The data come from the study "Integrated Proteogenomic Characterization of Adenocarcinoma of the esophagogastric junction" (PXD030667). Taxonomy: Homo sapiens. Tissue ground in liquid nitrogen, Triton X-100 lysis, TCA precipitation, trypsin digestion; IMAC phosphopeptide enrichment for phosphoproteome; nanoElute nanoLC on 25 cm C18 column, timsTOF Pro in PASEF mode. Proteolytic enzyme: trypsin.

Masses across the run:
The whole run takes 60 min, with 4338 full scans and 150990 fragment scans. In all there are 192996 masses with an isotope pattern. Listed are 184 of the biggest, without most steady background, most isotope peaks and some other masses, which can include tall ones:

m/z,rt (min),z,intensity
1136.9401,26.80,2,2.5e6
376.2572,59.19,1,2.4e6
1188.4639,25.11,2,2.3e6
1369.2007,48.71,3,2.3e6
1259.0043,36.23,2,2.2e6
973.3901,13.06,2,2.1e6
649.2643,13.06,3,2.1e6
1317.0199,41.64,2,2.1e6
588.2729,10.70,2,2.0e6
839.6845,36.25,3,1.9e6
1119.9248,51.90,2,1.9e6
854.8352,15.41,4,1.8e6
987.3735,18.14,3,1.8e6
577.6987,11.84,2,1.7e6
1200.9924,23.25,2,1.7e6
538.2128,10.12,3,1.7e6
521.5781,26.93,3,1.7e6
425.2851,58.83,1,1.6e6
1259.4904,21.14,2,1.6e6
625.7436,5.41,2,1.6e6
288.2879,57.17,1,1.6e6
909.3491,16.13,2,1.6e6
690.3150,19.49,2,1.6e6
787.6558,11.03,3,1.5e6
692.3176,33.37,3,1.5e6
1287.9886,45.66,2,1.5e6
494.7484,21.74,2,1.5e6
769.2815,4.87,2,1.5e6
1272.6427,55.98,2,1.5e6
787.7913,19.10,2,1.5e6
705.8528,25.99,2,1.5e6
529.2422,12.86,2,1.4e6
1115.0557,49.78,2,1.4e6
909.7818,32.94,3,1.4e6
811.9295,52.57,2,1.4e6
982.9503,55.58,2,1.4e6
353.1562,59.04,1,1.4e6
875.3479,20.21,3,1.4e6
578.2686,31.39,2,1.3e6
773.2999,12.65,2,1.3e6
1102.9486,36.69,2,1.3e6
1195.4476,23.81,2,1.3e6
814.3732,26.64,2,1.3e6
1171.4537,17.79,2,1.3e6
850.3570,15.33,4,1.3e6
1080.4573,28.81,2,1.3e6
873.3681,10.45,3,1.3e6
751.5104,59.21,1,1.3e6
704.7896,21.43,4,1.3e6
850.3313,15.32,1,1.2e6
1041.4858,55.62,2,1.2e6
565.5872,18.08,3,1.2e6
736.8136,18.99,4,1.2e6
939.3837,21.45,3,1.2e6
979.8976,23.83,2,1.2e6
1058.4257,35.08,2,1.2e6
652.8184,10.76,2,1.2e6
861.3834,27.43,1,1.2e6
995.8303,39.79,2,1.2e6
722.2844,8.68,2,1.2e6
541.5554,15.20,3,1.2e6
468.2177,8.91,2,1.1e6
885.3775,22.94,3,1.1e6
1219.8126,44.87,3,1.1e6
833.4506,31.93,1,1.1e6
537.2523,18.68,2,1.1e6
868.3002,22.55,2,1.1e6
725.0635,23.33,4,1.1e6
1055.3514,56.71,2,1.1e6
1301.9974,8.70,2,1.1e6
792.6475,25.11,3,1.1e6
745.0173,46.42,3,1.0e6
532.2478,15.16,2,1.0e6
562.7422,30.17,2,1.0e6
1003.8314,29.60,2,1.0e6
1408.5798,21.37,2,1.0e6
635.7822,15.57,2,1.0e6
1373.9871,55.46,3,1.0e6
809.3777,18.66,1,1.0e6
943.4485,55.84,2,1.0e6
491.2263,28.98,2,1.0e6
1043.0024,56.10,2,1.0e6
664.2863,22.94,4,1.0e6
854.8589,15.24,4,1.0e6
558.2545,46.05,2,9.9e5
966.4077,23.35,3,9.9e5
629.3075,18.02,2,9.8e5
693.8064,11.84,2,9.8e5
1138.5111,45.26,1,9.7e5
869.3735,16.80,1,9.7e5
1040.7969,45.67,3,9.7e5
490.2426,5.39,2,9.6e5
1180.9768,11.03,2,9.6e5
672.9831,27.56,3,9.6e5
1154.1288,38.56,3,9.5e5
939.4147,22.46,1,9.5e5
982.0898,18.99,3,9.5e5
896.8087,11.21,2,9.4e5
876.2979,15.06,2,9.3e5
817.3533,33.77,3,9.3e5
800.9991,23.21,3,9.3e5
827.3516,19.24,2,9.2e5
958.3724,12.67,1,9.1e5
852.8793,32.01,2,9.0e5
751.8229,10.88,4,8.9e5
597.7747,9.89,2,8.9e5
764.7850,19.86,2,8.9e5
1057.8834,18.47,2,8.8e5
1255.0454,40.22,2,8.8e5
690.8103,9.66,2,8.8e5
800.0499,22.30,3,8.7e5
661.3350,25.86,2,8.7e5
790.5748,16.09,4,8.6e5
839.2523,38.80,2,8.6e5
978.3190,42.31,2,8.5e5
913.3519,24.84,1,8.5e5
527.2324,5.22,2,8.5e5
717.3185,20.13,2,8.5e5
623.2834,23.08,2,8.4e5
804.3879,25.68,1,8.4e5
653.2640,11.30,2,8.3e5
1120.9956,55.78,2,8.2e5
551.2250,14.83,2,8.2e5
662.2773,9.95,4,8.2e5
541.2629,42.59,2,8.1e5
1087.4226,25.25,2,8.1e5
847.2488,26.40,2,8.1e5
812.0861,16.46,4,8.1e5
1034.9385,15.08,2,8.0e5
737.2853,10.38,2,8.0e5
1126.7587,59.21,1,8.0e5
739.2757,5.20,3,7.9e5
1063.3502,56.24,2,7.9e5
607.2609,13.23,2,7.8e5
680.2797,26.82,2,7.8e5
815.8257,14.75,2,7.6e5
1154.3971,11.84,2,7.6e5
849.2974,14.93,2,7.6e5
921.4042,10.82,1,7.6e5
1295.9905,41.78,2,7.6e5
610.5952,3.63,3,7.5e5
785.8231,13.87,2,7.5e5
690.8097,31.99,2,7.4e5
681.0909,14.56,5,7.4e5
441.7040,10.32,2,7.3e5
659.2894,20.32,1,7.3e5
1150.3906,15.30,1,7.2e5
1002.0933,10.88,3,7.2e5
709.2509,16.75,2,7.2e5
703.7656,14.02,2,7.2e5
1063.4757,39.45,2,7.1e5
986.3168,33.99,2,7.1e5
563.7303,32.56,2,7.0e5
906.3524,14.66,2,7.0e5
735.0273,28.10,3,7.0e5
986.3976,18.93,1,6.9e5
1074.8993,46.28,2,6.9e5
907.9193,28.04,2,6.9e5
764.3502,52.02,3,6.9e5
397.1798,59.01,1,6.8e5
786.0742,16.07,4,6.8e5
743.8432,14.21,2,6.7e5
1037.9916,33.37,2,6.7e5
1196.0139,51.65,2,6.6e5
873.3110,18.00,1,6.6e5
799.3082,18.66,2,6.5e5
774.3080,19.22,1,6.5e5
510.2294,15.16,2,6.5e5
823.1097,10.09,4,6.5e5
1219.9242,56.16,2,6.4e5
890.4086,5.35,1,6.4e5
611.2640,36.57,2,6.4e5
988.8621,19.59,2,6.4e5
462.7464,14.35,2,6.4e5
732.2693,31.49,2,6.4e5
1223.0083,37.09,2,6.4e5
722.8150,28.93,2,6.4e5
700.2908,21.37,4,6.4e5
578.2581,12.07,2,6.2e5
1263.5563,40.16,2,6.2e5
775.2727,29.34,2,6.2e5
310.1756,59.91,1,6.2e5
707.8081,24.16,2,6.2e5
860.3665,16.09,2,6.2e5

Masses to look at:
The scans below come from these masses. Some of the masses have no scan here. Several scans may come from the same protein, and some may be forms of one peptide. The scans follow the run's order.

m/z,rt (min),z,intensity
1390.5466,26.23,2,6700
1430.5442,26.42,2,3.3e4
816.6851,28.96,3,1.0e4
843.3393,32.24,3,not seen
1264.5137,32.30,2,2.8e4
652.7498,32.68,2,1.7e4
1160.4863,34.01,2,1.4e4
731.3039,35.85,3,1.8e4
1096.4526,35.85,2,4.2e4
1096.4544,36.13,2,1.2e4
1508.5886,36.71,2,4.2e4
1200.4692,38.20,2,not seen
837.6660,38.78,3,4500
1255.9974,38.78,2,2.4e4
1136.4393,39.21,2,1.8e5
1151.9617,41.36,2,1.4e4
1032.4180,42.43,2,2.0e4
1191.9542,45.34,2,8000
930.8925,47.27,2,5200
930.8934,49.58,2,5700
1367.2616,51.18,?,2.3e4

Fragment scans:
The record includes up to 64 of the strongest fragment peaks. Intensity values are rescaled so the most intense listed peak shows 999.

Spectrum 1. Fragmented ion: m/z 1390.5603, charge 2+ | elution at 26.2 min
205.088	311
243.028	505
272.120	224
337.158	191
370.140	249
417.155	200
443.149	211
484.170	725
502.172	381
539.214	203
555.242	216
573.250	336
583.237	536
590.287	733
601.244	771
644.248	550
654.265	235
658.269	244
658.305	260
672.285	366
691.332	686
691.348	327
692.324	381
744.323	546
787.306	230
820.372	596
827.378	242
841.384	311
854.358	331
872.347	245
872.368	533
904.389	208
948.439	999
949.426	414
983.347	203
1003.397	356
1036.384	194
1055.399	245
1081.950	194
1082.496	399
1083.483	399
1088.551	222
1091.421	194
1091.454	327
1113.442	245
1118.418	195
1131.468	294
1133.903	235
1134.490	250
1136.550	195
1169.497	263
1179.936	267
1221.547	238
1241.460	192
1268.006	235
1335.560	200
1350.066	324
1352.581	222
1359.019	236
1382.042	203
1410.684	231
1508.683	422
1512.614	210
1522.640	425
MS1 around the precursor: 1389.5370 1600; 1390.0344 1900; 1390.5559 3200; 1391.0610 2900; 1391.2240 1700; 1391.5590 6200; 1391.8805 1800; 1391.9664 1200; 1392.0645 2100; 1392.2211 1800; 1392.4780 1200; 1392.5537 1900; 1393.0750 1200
Peaks accounted for: 590.29 (y6), 691.33 (y7), 820.37 (y8), 948.44 (y9), 1134.49 (y11), 1221.55 (y12), 1522.64 (y15), 502.17 (b5), 601.24 (b6), 672.29 (b7), 872.37 (b9), 1081.95 (y21-17(2+)), 1131.47 (y22-17(2+)), 484.17 (b5-18), 583.24 (b6-18), 654.27 (b7-18), 854.36 (b9-18), 1241.46 (b12-17), 573.25 (a6), 1382.04 (parent-17(2+))
Peptide: EDAEGVAAEEEQEGDSGEQETGATDAR
Probability: 0.90
Source protein: DnaJ homolog subfamily C member 1 (DNAJC1, Q96KC8)

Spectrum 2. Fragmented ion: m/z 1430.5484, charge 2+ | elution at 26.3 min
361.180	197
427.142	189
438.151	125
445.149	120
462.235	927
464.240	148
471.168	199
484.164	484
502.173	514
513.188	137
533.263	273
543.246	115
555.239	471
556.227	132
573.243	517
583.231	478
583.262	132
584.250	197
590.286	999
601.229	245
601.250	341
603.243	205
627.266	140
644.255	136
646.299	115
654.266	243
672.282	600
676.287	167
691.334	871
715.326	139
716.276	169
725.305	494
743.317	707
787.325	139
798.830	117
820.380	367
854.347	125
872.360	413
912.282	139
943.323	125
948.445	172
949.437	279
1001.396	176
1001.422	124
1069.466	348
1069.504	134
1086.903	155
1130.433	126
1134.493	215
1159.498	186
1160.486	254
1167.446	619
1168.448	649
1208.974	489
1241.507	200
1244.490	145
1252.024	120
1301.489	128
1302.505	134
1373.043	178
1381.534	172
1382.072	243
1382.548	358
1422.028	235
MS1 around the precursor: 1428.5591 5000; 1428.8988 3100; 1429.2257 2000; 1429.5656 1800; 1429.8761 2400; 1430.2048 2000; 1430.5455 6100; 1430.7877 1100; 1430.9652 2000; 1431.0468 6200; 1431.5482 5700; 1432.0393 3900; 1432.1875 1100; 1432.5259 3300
Against scan 1, this peptide measures about 79.98 Da heavier. Recurring here: that scan's b6, b7, b9, y6, y7, y8, y9 and y11.
Peaks accounted for: 361.18 (y3), 462.24 (y4), 533.26 (y5), 590.29 (y6), 691.33 (y7), 820.38 (y8), 948.45 (y9), 1134.49 (y11), 1301.49 (y12), 445.15 (b4), 502.17 (b5), 601.25 (b6), 672.28 (b7), 743.32 (b8), 872.36 (b9), 1001.40 (b10), 1130.43 (b11), 1159.50 (y23-98(2+)), 427.14 (b4-18), 484.16 (b5-18), 583.23 (b6-18), 654.27 (b7-18), 725.31 (b8-18), 854.35 (b9-18), 715.33 (a8), 1381.53 (parent-98(2+)), 1422.03 (parent-17(2+))
Peptide: EDAEGVAAEEEQEGDS(+79.97)GEQETGATDAR
Probability: 0.99
Source protein: DnaJ homolog subfamily C member 1 (DNAJC1, Q96KC8)

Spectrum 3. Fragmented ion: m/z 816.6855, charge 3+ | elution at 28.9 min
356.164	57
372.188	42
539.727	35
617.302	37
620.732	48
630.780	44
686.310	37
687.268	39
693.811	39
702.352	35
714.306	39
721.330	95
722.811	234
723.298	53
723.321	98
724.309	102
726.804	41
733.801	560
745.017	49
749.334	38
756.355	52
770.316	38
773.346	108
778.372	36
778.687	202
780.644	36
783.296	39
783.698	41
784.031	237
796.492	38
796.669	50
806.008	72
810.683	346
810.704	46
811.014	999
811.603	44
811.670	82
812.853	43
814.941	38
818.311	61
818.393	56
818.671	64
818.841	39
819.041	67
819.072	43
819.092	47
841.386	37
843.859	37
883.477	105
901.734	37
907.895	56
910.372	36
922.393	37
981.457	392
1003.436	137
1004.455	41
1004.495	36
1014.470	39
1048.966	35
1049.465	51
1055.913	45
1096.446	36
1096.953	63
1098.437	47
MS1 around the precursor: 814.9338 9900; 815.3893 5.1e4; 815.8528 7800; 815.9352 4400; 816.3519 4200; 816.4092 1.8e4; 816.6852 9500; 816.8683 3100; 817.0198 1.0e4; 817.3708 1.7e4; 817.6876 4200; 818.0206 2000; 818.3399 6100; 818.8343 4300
Peaks accounted for: 841.39 (y6), 907.90 (y15(2+)), 1096.45 (y18(2+)), 372.19 (b3), 818.39 (b7), 784.03 (parent-98(3+)), 810.68 (parent-18(3+)), 811.01 (parent-17(3+)), 1096.95 (y18(2+)+i)
Peptide: QKDFDIAEQNESSDEES(+79.97)LRK
Probability: 0.70
Could also be: QKDFDIAEQNESS(+79.97)DEESLRK (prob. 0.10); QKDFDIAEQNES(+79.97)SDEESLRK (prob. 0.10)
The doubt is over which residue is modified.
Source protein: DnaJ homolog subfamily C member 1 (DNAJC1, Q96KC8)

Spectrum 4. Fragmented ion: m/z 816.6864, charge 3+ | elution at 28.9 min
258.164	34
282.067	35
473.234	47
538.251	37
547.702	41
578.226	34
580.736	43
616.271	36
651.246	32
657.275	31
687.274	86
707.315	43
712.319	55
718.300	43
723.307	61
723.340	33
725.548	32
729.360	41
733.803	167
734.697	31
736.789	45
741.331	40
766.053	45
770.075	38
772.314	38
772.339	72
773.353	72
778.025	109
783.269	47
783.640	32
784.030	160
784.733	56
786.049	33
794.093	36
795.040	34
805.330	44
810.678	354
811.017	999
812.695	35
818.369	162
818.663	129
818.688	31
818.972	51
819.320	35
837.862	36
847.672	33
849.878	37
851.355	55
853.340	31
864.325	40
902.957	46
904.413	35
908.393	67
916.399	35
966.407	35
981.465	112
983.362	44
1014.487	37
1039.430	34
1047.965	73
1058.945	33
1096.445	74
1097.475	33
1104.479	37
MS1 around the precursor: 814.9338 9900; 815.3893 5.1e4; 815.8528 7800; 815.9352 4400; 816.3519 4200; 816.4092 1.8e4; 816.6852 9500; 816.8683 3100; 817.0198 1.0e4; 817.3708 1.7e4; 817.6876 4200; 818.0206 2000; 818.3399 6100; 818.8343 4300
Peaks accounted for: 687.27 (y11(2+)), 851.36 (y14(2+)), 1096.45 (y18(2+)), 538.25 (b9(2+)), 473.23 (y8-98(2+)), 616.27 (b5-18), 729.36 (b6-18), 784.03 (parent-98(3+)), 810.68 (parent-18(3+)), 811.02 (parent-17(3+))
Peptide: QKDFDIAEQNESSDEES(+79.97)LRK
Probability: 0.25
Could also be: QKDFDIAEQNESS(+79.97)DEESLRK (prob. 0.25); QKDFDIAEQNES(+79.97)SDEESLRK (prob. 0.10)
The doubt is over which residue is modified.
Source protein: DnaJ homolog subfamily C member 1 (DNAJC1, Q96KC8), if the peptide is right

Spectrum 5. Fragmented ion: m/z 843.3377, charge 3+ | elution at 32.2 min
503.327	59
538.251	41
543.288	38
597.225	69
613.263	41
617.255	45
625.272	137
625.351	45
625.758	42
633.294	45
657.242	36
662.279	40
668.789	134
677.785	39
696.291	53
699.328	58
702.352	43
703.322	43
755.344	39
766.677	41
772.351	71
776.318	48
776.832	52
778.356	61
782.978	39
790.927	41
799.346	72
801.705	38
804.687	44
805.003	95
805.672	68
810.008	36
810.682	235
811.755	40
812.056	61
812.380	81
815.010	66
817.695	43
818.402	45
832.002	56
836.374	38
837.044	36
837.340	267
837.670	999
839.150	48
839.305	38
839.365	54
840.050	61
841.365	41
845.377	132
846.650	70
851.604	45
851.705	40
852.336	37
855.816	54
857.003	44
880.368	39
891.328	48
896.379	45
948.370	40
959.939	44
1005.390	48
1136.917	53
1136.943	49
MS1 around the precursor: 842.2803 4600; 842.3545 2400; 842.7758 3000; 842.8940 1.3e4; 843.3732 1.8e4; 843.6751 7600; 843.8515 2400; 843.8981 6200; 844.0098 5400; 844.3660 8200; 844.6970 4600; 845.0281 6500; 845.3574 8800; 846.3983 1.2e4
Peaks accounted for: 503.33 (y4), 855.82 (y13(2+)), 891.33 (y14(2+)), 1005.39 (y16(2+)), 818.40 (b7), 538.25 (b9(2+)), 617.26 (b5-17), 810.68 (parent-98(3+)), 837.34 (parent-18(3+)), 837.67 (parent-17(3+))
Peptide: QKDFDIAEQNES(+79.97)S(+79.97)DEESLRK
Probability: 0.50
Could also be: QKDFDIAEQNESS(+79.97)DEES(+79.97)LRK (prob. 0.20); QKDFDIAEQNES(+79.97)SDEES(+79.97)LRK (prob. 0.20)
The doubt is over which residue is modified.
Source protein: DnaJ homolog subfamily C member 1 (DNAJC1, Q96KC8)

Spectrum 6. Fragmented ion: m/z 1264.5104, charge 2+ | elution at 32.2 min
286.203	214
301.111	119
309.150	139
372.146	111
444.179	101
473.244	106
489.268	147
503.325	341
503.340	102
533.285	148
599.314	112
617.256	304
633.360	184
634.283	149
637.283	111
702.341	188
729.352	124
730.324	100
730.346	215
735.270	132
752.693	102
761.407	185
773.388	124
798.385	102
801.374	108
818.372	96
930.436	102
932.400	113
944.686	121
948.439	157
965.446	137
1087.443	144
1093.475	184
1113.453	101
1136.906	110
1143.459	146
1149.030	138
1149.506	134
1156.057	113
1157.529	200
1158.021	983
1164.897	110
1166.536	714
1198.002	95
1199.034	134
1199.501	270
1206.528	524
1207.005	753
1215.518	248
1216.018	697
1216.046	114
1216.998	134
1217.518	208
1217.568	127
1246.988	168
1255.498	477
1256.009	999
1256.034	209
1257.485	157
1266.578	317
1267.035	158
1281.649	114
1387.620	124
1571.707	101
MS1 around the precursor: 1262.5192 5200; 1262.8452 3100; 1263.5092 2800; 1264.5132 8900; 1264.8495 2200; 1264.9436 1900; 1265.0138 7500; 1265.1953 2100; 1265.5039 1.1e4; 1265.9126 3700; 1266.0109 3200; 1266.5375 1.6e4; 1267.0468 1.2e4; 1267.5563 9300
Peaks accounted for: 503.33 (y4), 761.41 (y6), 634.28 (b5), 1087.44 (y18-98(2+)), 617.26 (b5-17), 729.35 (b6-18), 730.35 (b6-17), 801.37 (b7-17), 930.44 (b8-17), 1387.62 (b12-98), 1215.52 (parent-98(2+)), 1255.50 (parent-18(2+)), 1256.01 (parent-17(2+)), 1216.02 (parent-98(2+)+i)
Peptide: QKDFDIAEQNES(+79.97)S(+79.97)DEESLRK
Probability: 0.90
Source protein: DnaJ homolog subfamily C member 1 (DNAJC1, Q96KC8)

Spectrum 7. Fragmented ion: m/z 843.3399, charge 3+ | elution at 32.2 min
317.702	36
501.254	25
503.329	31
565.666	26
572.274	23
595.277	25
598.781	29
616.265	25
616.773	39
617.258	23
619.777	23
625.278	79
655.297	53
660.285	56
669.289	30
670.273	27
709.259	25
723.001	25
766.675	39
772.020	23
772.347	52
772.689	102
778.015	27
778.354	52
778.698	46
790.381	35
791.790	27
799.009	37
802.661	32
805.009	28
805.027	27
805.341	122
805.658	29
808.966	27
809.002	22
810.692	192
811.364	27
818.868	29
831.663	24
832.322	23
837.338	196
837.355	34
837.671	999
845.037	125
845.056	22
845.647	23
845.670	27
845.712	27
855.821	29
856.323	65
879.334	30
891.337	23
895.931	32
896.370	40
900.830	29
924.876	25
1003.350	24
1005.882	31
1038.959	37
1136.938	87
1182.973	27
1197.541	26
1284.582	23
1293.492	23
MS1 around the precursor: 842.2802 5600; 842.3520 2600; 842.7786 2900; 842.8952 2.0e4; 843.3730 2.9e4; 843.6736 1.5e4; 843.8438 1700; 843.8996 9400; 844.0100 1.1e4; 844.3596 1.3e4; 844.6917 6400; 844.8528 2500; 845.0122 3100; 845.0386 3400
Peaks accounted for: 503.33 (y4), 855.82 (y13(2+)), 891.34 (y14(2+)), 595.28 (b10(2+)), 501.25 (b4-18), 616.27 (b5-18), 617.26 (b5-17), 810.69 (parent-98(3+)), 837.34 (parent-18(3+)), 837.67 (parent-17(3+))
Peptide: QKDFDIAEQNES(+79.97)S(+79.97)DEESLRK
Probability: 0.45
Could also be: QKDFDIAEQNES(+79.97)SDEES(+79.97)LRK (prob. 0.05); QKDFDIAEQNESS(+79.97)DEES(+79.97)LRK (prob. 0.05)
The doubt is over which residue is modified.
Source protein: DnaJ homolog subfamily C member 1 (DNAJC1, Q96KC8), if the peptide is right

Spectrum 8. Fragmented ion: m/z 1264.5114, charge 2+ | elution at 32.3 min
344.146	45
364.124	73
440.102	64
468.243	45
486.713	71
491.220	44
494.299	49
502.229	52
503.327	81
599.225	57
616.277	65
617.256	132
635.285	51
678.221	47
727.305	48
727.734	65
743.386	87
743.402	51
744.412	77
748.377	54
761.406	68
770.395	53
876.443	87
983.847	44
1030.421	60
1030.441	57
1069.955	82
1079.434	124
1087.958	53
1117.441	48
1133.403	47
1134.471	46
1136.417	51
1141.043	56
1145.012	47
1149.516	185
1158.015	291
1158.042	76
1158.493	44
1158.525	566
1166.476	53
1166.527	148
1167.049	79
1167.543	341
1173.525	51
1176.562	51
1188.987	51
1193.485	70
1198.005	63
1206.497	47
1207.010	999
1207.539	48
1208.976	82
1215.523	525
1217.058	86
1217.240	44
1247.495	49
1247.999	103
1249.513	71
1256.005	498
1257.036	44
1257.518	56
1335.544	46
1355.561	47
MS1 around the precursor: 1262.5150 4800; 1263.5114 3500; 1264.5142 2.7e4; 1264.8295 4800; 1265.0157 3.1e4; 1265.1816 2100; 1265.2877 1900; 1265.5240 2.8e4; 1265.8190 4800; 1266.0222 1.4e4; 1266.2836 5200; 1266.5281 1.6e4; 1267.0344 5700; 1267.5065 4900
Peaks accounted for: 503.33 (y4), 761.41 (y6), 876.44 (y7), 1136.42 (y18(2+)), 743.40 (y6-18), 1355.56 (y11-98), 502.23 (b4-17), 616.28 (b5-18), 617.26 (b5-17), 1215.52 (parent-98(2+)), 1256.01 (parent-17(2+))
Peptide: QKDFDIAEQNES(+79.97)S(+79.97)DEESLRK
Probability: 0.90
Source protein: DnaJ homolog subfamily C member 1 (DNAJC1, Q96KC8)

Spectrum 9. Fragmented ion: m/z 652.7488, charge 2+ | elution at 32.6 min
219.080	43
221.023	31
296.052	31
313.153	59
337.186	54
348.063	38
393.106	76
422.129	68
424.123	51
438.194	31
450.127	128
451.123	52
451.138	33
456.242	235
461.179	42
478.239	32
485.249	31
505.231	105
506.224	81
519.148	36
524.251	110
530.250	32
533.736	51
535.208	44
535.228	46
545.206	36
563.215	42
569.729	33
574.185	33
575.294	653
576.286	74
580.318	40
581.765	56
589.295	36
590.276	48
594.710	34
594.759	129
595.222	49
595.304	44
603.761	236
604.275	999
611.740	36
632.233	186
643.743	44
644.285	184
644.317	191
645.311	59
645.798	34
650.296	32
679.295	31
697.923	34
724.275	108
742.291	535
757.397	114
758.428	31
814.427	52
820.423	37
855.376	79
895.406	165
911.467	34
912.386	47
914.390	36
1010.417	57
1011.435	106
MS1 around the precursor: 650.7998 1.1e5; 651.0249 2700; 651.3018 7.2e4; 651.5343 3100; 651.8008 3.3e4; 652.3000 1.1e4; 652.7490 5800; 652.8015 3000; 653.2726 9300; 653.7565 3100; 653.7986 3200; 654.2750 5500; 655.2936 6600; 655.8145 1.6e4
Peaks accounted for: 478.24 (y4), 575.29 (y5), 742.29 (y6), 563.22 (b5), 644.32 (y6-98), 724.28 (y6-18), 545.21 (b5-18), 632.23 (b6-98), 603.76 (parent-98(2+)), 643.74 (parent-18(2+))
Peptide: DSVTC(+57.02)S(+79.97)PGM(+15.99)VR
Probability: 0.90
Source protein: DnaJ homolog subfamily C member 1 (DNAJC1, Q96KC8)

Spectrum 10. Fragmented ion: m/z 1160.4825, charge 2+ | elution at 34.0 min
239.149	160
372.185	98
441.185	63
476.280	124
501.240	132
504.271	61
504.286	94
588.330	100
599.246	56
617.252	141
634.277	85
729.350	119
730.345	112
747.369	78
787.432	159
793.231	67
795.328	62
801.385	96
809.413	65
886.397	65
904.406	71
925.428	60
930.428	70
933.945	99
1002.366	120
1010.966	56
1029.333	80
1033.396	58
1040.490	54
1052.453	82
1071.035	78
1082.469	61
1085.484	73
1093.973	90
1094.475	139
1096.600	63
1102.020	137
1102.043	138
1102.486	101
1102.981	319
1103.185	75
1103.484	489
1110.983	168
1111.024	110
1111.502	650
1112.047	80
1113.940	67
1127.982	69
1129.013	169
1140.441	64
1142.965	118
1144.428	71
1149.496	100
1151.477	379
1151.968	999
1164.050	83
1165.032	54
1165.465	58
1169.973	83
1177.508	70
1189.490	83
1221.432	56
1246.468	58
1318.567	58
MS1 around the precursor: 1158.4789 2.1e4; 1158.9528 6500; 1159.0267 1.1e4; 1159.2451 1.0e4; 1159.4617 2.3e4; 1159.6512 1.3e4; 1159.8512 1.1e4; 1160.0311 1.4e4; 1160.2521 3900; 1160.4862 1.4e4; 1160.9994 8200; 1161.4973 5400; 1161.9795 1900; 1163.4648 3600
Peaks accounted for: 504.27 (y4), 1002.37 (y8), 372.19 (b3), 634.28 (b5), 747.37 (b6), 1318.57 (b11), 904.41 (y8-98), 239.15 (b2-18), 501.24 (b4-18), 617.25 (b5-17), 729.35 (b6-18), 730.35 (b6-17), 801.39 (b7-17), 930.43 (b8-17), 795.33 (b14-98(2+)), 1111.50 (parent-98(2+)), 1151.48 (parent-18(2+)), 1151.97 (parent-17(2+))
Peptide: QKDFDIAEQNESS(+79.97)DEESLR
Probability: 0.50
Could also be: QKDFDIAEQNES(+79.97)SDEESLR (prob. 0.30); QKDFDIAEQNESSDEES(+79.97)LR (prob. 0.05)
The doubt is over which residue is modified.
Source protein: DnaJ homolog subfamily C member 1 (DNAJC1, Q96KC8)

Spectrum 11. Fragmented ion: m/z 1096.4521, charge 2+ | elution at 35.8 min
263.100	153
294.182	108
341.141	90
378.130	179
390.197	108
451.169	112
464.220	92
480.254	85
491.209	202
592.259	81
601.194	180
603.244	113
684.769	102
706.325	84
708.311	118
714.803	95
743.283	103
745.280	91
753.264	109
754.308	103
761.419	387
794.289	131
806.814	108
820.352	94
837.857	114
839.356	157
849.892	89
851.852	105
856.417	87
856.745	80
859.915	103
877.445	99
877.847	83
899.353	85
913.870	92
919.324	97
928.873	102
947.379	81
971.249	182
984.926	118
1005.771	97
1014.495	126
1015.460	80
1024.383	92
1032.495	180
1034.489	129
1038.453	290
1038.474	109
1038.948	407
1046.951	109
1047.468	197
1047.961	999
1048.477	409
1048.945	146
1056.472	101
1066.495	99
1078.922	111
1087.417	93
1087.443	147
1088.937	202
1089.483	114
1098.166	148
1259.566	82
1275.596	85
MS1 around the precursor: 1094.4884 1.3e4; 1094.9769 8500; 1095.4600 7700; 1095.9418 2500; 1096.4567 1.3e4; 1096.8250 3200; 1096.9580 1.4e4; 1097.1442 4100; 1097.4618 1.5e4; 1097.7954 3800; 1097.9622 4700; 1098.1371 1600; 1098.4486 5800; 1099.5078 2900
Peaks accounted for: 761.42 (y6), 1038.95 (y17(2+)), 263.10 (b2), 378.13 (b3), 491.21 (b4), 1032.50 (y9-98), 1275.60 (y11-98), 806.81 (y13-18(2+)), 1047.47 (parent-98(2+)), 1087.44 (parent-18(2+))
Peptide: DFDIAEQNES(+79.97)SDEESLRK
Probability: 0.45
Could also be: DFDIAEQNESS(+79.97)DEESLRK (prob. 0.40)
The doubt is over which residue is modified.
Source protein: DnaJ homolog subfamily C member 1 (DNAJC1, Q96KC8)

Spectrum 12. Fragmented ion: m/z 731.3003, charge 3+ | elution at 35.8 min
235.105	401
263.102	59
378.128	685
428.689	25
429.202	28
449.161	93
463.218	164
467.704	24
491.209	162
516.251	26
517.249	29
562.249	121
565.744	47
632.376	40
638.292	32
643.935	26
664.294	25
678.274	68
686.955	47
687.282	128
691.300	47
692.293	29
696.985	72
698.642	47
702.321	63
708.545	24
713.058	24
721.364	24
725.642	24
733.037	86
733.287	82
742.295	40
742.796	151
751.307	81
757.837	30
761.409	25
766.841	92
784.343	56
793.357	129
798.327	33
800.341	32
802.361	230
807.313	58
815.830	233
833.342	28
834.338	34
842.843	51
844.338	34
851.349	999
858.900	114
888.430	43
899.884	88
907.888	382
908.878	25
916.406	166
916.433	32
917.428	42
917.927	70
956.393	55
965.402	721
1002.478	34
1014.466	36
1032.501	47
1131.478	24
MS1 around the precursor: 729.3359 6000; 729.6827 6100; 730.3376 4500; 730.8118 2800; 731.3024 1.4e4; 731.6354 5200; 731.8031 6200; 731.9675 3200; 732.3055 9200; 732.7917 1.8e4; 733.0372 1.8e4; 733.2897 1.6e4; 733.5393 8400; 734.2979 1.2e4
Peaks accounted for: 632.38 (y5), 761.41 (y6), 565.74 (y9(2+)), 687.28 (y11(2+)), 751.31 (y12(2+)), 815.83 (y13(2+)), 851.35 (y14(2+)), 907.89 (y15(2+)), 965.40 (y16(2+)), 643.94 (y16(3+)), 263.10 (b2), 378.13 (b3), 491.21 (b4), 562.25 (b5), 691.30 (b6), 1032.50 (y9-98), 638.29 (y11-98(2+)), 678.27 (y11-18(2+)), 702.32 (y12-98(2+)), 742.30 (y12-18(2+)), 742.80 (y12-17(2+)), 766.84 (y13-98(2+)), 807.31 (y13-17(2+)), 802.36 (y14-98(2+)), 842.84 (y14-17(2+)), 858.90 (y15-98(2+)), 916.41 (y16-98(2+)), 956.39 (y16-18(2+)), 235.11 (a2), 463.22 (a4), 698.64 (parent-98(3+))
Peptide: DFDIAEQNESS(+79.97)DEESLRK
Probability: 0.50
Could also be: DFDIAEQNES(+79.97)SDEESLRK (prob. 0.45); DFDIAEQNESSDEES(+79.97)LRK (prob. 0.05)
The doubt is over which residue is modified.
Source protein: DnaJ homolog subfamily C member 1 (DNAJC1, Q96KC8)

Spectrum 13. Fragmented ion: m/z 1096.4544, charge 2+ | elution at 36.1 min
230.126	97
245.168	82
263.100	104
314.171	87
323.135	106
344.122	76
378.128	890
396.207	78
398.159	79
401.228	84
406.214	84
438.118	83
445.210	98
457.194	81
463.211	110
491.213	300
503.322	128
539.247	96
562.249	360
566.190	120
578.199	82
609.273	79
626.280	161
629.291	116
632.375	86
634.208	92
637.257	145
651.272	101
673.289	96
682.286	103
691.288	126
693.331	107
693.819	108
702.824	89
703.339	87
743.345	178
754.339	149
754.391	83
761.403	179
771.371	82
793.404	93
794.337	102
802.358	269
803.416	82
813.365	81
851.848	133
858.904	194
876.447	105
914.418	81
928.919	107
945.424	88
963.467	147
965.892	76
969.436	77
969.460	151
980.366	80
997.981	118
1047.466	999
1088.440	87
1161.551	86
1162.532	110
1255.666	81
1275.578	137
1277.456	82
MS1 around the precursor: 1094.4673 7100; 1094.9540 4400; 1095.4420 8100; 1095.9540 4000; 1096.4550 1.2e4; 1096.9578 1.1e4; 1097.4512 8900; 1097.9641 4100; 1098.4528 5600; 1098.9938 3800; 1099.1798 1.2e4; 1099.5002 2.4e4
Relative to scan 8, the neutral mass is about 336.11 Da lighter. Shared peaks include scan 8's y4, y6 and y7.
Peaks accounted for: 503.32 (y4), 632.38 (y5), 761.40 (y6), 876.45 (y7), 963.47 (y8), 263.10 (b2), 378.13 (b3), 491.21 (b4), 562.25 (b5), 691.29 (b6), 1161.55 (y10-98), 1275.58 (y11-98), 802.36 (y14-98(2+)), 858.90 (y15-98(2+)), 673.29 (b6-18), 1047.47 (parent-98(2+)), 314.17 (IAE internal)
Peptide: DFDIAEQNES(+79.97)SDEESLRK
Probability: 0.95
Source protein: DnaJ homolog subfamily C member 1 (DNAJC1, Q96KC8)

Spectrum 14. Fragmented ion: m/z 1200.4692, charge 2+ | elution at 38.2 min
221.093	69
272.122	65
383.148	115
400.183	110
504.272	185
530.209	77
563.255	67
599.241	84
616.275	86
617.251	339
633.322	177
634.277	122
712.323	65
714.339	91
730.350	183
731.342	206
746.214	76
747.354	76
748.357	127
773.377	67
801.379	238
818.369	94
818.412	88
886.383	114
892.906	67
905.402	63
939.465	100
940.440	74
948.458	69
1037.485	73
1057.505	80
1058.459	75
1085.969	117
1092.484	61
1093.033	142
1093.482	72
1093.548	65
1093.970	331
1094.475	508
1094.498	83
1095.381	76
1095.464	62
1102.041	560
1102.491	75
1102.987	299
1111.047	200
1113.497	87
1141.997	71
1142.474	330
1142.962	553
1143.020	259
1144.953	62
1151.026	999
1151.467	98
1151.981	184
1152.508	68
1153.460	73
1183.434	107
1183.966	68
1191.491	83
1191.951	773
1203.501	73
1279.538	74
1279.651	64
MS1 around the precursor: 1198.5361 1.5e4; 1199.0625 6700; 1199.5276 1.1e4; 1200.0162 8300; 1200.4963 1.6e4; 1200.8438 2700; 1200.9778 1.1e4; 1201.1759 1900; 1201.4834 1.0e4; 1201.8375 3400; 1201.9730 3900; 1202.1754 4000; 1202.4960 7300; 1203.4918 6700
Peaks accounted for: 504.27 (y4), 633.32 (y5), 748.36 (y6), 634.28 (b5), 747.35 (b6), 818.41 (b7), 616.28 (b5-18), 617.25 (b5-17), 730.35 (b6-17), 801.38 (b7-17), 1057.51 (b9-18), 1058.46 (b9-17), 1151.47 (parent-98(2+)), 1191.95 (parent-17(2+))
Peptide: QKDFDIAEQNES(+79.97)S(+79.97)DEESLR
Probability: 0.90
Source protein: DnaJ homolog subfamily C member 1 (DNAJC1, Q96KC8)

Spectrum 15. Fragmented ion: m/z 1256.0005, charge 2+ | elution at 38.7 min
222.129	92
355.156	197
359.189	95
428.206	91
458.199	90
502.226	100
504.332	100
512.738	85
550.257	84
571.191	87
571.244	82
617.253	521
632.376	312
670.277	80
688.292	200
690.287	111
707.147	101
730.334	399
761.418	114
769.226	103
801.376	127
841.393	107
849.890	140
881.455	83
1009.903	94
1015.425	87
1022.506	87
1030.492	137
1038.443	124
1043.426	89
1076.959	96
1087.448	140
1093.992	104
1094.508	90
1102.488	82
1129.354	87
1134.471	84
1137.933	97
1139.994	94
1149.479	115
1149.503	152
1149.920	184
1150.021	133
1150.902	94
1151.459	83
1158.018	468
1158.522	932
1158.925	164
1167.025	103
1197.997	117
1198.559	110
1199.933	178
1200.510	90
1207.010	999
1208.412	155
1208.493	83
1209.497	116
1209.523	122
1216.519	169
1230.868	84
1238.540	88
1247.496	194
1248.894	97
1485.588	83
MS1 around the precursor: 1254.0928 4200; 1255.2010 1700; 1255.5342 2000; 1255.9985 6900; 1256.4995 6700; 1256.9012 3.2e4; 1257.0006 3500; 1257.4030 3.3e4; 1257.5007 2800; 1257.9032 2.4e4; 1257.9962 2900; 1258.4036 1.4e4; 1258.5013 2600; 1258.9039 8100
Peaks accounted for: 632.38 (y5), 761.42 (y6), 1043.43 (y8), 355.16 (b3), 502.23 (b4), 617.25 (b5), 730.33 (b6), 801.38 (b7), 1087.45 (y18-98(2+)), 1207.01 (parent-98(2+)), 1247.50 (parent-17(2+))
Peptide: (-17.03)-QKDFDIAEQNES(+79.97)S(+79.97)DEESLRK
Probability: 0.85
Source protein: DnaJ homolog subfamily C member 1 (DNAJC1, Q96KC8)

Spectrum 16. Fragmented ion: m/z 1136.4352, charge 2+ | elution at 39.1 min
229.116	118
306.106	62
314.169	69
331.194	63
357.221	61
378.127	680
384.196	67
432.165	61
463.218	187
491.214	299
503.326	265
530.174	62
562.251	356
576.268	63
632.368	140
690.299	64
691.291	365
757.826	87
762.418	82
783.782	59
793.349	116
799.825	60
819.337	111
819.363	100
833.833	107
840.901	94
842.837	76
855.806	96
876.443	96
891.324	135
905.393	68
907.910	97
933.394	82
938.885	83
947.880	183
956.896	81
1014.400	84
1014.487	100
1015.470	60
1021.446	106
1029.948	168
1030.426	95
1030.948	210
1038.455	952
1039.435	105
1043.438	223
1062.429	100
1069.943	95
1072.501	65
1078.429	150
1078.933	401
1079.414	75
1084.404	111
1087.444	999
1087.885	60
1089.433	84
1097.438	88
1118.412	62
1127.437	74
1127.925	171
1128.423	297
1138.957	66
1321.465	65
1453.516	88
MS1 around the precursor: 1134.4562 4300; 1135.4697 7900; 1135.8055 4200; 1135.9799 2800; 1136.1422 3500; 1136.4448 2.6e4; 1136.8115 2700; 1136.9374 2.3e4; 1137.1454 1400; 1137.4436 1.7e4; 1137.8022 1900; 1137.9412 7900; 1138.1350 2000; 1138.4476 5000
Relative to scan 13, the neutral mass is about 79.96 Da heavier. Shared peaks include that scan's b3, b4, b5, b6, y4, y5 and y7. Shifted by that mass: that scan's y8 to 1043.44.
Peaks accounted for: 503.33 (y4), 632.37 (y5), 876.44 (y7), 1043.44 (y8), 1453.52 (y11), 855.81 (y13(2+)), 891.32 (y14(2+)), 947.88 (y15(2+)), 1078.93 (y17(2+)), 378.13 (b3), 491.21 (b4), 562.25 (b5), 691.29 (b6), 819.36 (b7), 933.39 (b8), 1062.43 (b9), 1321.47 (y10-18), 938.89 (y15-18(2+)), 1029.95 (y17-98(2+)), 1014.40 (b17-98(2+)), 463.22 (a4), 905.39 (a8), 1087.44 (parent-98(2+)), 1127.44 (parent-18(2+)), 1127.93 (parent-17(2+)), 229.12 (DI internal), 314.17 (IAE internal), 357.22 (SLR internal), 1128.42 (parent-17(2+)+i)
Peptide: DFDIAEQNES(+79.97)S(+79.97)DEESLRK
Probability: 0.99
Source protein: DnaJ homolog subfamily C member 1 (DNAJC1, Q96KC8)

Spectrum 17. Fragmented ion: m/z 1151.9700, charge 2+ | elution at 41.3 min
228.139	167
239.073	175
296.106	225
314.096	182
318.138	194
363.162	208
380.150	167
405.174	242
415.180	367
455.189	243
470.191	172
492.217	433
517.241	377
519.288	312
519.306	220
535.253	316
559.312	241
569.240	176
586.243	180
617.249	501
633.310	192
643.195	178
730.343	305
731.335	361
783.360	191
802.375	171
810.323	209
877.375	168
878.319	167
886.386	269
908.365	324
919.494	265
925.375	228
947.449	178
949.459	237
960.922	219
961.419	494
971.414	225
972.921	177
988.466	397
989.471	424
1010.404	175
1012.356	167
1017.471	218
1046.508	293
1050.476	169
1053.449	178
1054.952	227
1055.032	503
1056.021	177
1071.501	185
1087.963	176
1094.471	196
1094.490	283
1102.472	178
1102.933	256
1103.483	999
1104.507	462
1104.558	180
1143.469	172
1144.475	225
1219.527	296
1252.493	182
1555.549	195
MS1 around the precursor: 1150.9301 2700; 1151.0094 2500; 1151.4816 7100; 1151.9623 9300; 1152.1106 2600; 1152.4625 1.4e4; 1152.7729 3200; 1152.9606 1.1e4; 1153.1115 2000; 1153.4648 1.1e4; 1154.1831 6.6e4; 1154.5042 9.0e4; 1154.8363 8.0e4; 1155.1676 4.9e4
Peaks accounted for: 633.31 (y5), 617.25 (b5), 730.34 (b6), 1087.96 (y18-17(2+)), 783.36 (b7-18), 1143.47 (parent-17(2+))
Peptide: (-17.03)-QKDFDIAEQNES(+79.97)SDEESLR
Probability: 0.30
Could also be: (-17.03)-QKDFDIAEQNESS(+79.97)DEESLR (prob. 0.25)
The doubt is over which residue is modified.
Source protein: DnaJ homolog subfamily C member 1 (DNAJC1, Q96KC8), if the peptide is right

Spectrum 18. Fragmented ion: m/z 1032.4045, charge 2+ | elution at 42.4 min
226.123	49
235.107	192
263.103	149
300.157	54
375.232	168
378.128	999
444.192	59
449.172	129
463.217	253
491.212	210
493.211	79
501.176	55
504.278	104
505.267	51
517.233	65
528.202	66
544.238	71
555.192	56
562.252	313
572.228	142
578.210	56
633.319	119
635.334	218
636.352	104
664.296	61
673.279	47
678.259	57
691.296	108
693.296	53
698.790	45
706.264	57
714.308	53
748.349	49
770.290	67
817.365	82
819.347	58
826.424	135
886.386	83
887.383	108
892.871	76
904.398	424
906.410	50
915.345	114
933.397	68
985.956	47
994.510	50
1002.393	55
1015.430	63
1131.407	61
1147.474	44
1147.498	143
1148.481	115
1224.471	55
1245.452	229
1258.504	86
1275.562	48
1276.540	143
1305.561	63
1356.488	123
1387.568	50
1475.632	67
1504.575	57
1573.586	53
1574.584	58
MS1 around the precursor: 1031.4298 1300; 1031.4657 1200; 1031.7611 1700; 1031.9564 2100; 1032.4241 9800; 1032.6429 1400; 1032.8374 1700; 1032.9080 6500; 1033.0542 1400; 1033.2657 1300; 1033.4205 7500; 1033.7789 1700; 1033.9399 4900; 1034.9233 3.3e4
Against scan 13, this peptide measures about 128.10 Da lighter. The peaks in common include that scan's b2, b3, b4, b5 and b6. Shifted by that mass: that scan's y4 to 375.23 (y3 here), y5 to 504.28 (y4 here), y7 to 748.35 (y6 here).
Peaks accounted for: 375.23 (y3), 504.28 (y4), 633.32 (y5), 748.35 (y6), 915.35 (y7), 1002.39 (y8), 1131.41 (y9), 1245.45 (y10), 1573.59 (y13), 263.10 (b2), 378.13 (b3), 491.21 (b4), 562.25 (b5), 691.30 (b6), 819.35 (b7), 933.40 (b8), 817.37 (y7-98), 904.40 (y8-98), 517.23 (y9-98(2+)), 1147.50 (y10-98), 1275.56 (y11-98), 1356.49 (y11-17), 678.26 (y11-18(2+)), 1475.63 (y13-98), 544.24 (b5-18), 673.28 (b6-18), 235.11 (a2), 463.22 (a4), 300.16 (DIA internal), 1574.58 (y13+i)
Peptide: DFDIAEQNESS(+79.97)DEESLR
Probability: 0.98
Source protein: DnaJ homolog subfamily C member 1 (DNAJC1, Q96KC8)

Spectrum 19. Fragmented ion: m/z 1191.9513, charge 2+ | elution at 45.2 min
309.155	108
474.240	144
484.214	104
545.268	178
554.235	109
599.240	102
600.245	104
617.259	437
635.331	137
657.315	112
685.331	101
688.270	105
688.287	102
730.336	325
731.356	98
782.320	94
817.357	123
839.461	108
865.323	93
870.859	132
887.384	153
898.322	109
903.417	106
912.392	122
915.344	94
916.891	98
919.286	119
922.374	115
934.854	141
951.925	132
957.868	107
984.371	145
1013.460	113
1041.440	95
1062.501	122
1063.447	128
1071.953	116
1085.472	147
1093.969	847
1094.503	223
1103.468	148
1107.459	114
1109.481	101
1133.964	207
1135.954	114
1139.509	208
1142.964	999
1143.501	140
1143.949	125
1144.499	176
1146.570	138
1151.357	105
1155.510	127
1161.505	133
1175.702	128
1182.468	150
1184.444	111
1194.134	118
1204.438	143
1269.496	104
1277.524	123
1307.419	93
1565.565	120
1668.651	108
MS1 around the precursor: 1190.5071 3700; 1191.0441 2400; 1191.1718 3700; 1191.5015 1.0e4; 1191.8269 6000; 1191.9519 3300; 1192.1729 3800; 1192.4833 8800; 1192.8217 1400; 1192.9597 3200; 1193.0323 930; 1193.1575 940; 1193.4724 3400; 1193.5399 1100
Peaks accounted for: 915.34 (y7), 617.26 (b5), 730.34 (b6), 817.36 (y7-98), 898.32 (y7-17), 984.37 (y8-98), 1307.42 (y10-18), 1668.65 (y14-98), 484.21 (b4-18), 599.24 (b5-18), 912.39 (b8-18), 1041.44 (b9-17), 1155.51 (b10-17), 1142.96 (parent-98(2+))
Peptide: (-17.03)-QKDFDIAEQNES(+79.97)SDEES(+79.97)LR
Probability: 0.40
Could also be: (-17.03)-QKDFDIAEQNES(+79.97)S(+79.97)DEESLR (prob. 0.20)
The doubt is over which residue is modified.
Source protein: DnaJ homolog subfamily C member 1 (DNAJC1, Q96KC8), if the peptide is right

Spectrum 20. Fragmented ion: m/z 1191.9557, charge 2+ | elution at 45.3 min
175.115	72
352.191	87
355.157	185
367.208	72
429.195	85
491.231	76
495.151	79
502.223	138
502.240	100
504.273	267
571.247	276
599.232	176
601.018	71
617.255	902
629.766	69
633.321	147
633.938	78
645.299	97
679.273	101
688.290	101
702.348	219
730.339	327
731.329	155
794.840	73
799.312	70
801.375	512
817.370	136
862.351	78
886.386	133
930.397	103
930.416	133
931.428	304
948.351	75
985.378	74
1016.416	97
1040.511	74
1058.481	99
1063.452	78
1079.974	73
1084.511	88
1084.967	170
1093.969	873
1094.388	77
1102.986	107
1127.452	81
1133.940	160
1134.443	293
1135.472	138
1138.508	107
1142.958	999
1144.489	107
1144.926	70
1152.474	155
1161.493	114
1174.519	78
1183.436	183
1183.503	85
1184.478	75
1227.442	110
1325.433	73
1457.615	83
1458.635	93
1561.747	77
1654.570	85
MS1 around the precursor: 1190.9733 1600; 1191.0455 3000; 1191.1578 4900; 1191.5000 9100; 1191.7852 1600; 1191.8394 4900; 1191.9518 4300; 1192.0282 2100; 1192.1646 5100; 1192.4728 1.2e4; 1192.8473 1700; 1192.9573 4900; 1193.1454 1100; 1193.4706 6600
Relative to scan 14, the neutral mass is about 17.03 Da lighter. The peaks in common include that scan's y4 and y5. Moved by the same mass: that scan's b5 to 617.26, b6 to 730.34, b7 to 801.38.
Peaks accounted for: 504.27 (y4), 633.32 (y5), 1325.43 (y10), 355.16 (b3), 502.22 (b4), 617.26 (b5), 730.34 (b6), 801.38 (b7), 930.42 (b8), 1058.48 (b9), 731.33 (y6-17), 817.37 (y7-98), 1227.44 (y10-98), 1127.45 (y18-18(2+)), 702.35 (a6), 1142.96 (parent-98(2+)), 1183.44 (parent-17(2+)), 429.20 (DIAE internal)
Peptide: (-17.03)-QKDFDIAEQNES(+79.97)S(+79.97)DEESLR
Probability: 0.99
Source protein: DnaJ homolog subfamily C member 1 (DNAJC1, Q96KC8)

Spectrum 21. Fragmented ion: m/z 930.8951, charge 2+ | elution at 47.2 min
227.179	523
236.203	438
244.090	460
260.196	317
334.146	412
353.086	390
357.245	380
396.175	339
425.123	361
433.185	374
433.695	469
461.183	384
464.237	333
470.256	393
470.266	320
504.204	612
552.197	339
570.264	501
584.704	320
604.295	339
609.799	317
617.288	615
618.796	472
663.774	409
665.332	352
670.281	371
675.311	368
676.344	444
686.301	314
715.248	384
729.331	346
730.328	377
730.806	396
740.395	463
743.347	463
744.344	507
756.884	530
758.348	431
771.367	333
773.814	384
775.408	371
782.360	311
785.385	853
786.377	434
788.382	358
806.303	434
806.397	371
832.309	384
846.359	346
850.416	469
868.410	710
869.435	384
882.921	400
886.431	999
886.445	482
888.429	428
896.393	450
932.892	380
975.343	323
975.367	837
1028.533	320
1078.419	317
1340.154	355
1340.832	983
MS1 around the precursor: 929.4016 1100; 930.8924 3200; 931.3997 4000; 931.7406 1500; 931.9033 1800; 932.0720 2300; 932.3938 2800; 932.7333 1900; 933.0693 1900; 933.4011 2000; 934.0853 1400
Peaks accounted for: 396.18 (y3), 975.34 (y8), 227.18 (b2), 470.26 (b4), 617.29 (b5), 785.39 (b7), 886.43 (b8), 868.41 (b8-18)
Peptide: ILDQM(+15.99)PATPSS(+79.97)PMYVD
Probability: 0.75
Could also be: ILDQM(+15.99)PATPS(+79.97)SPMYVD (prob. 0.15)
The doubt is over which residue is modified.
Source protein: Dual specificity mitogen-activated protein kinase kinase 4 (MAP2K4, P45985)

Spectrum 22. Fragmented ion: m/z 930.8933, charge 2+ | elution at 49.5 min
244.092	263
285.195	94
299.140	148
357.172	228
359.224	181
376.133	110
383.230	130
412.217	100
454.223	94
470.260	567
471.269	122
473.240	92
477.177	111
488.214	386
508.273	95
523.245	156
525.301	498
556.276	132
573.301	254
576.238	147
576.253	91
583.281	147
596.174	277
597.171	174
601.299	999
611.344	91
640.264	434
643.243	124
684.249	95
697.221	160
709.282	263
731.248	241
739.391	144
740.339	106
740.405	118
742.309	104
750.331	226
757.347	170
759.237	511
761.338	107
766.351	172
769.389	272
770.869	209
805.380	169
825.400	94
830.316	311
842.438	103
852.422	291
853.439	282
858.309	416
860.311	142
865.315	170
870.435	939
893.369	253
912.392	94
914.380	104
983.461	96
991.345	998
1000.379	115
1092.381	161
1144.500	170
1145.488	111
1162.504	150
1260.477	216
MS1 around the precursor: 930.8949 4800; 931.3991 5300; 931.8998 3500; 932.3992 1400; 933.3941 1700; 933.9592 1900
Peaks accounted for: 640.26 (y5), 991.35 (y8), 1260.48 (y11), 470.26 (b4), 601.30 (b5), 769.39 (b7), 870.44 (b8), 709.28 (y6-98), 893.37 (y8-98), 1162.50 (y11-98), 852.42 (b8-18), 573.30 (a5), 842.44 (a8), 488.21 (LDQM internal), 596.17 (PSS(+79.97)PM(+15.99) internal), 759.24 (PSS(+79.97)PM(+15.99)Y internal)
Peptide: ILDQMPATPSS(+79.97)PM(+15.99)YVD
Probability: 0.85
Source protein: Dual specificity mitogen-activated protein kinase kinase 4 (MAP2K4, P45985)

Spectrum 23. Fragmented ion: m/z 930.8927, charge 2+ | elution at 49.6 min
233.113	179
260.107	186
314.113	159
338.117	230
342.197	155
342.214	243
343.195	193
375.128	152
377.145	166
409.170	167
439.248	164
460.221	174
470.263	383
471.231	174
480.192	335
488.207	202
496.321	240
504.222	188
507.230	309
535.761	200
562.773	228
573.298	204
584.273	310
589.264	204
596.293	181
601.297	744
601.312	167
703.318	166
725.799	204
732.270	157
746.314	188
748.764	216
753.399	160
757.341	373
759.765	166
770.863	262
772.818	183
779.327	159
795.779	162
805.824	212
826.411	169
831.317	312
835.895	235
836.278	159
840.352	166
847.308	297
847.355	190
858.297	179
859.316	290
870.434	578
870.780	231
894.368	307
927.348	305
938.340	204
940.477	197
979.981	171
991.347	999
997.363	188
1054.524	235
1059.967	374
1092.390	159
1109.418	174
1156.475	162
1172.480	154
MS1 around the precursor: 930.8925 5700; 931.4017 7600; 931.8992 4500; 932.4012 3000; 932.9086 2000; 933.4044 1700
The same precursor as scan 22 and at about the same time. Shared peaks include scan 22's b4, b5, b8 and y8.
Peaks accounted for: 233.11 (y2), 991.35 (y8), 1092.39 (y9), 342.20 (b3), 470.26 (b4), 601.30 (b5), 870.43 (b8), 1054.52 (b10), 927.35 (y8-64), 584.27 (b5-17)
Peptide: ILDQMPATPSS(+79.97)PM(+15.99)YVD
Probability: 0.75
Could also be: ILDQMPATPSSPM(+15.99)Y(+79.97)VD (prob. 0.15)
The doubt is over which residue is modified.
Source protein: Dual specificity mitogen-activated protein kinase kinase 4 (MAP2K4, P45985)

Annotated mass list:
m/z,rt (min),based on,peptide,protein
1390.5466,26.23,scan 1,EDAEGVAAEEEQEGDSGEQETGATDAR,DNAJC1
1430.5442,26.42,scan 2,EDAEGVAAEEEQEGDS(+79.97)GEQETGATDAR,DNAJC1
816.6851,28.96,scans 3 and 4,QKDFDIAEQNESSDEES(+79.97)LRK (site uncertain),DNAJC1
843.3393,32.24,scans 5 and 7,QKDFDIAEQNES(+79.97)S(+79.97)DEESLRK (site uncertain),DNAJC1
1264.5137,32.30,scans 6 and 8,QKDFDIAEQNES(+79.97)S(+79.97)DEESLRK,DNAJC1
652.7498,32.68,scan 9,DSVTC(+57.02)S(+79.97)PGM(+15.99)VR,DNAJC1
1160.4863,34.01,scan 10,QKDFDIAEQNESS(+79.97)DEESLR (site uncertain),DNAJC1
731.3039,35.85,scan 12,DFDIAEQNESS(+79.97)DEESLRK (site uncertain),DNAJC1
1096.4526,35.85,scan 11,DFDIAEQNES(+79.97)SDEESLRK (site uncertain),DNAJC1
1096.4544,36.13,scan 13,DFDIAEQNES(+79.97)SDEESLRK,DNAJC1
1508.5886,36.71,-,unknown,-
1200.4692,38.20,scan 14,QKDFDIAEQNES(+79.97)S(+79.97)DEESLR,DNAJC1
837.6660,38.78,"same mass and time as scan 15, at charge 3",(-17.03)-QKDFDIAEQNES(+79.97)S(+79.97)DEESLRK,DNAJC1
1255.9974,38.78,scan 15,(-17.03)-QKDFDIAEQNES(+79.97)S(+79.97)DEESLRK,DNAJC1
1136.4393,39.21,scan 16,DFDIAEQNES(+79.97)S(+79.97)DEESLRK,DNAJC1
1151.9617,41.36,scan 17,(-17.03)-QKDFDIAEQNES(+79.97)SDEESLR (only a guess),"DNAJC1, if the peptide is right"
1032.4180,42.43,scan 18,DFDIAEQNESS(+79.97)DEESLR,DNAJC1
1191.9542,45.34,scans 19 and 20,(-17.03)-QKDFDIAEQNES(+79.97)S(+79.97)DEESLR,DNAJC1
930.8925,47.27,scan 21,ILDQM(+15.99)PATPSS(+79.97)PMYVD (site uncertain),MAP2K4
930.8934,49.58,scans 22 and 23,ILDQMPATPSS(+79.97)PM(+15.99)YVD,MAP2K4
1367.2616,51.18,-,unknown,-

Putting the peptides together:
- Scans 1, 2, 3, 5, 6, 8, 9, 10, 11, 12, 13, 14, 15, 16, 18 and 20: 6 peptides of DnaJ homolog subfamily C member 1 (DNAJC1, Q96KC8). These scans cover residues 376-386, 415-441 and 468-487 of its 554 residues. Scans 4, 7, 17 and 19 may belong here too.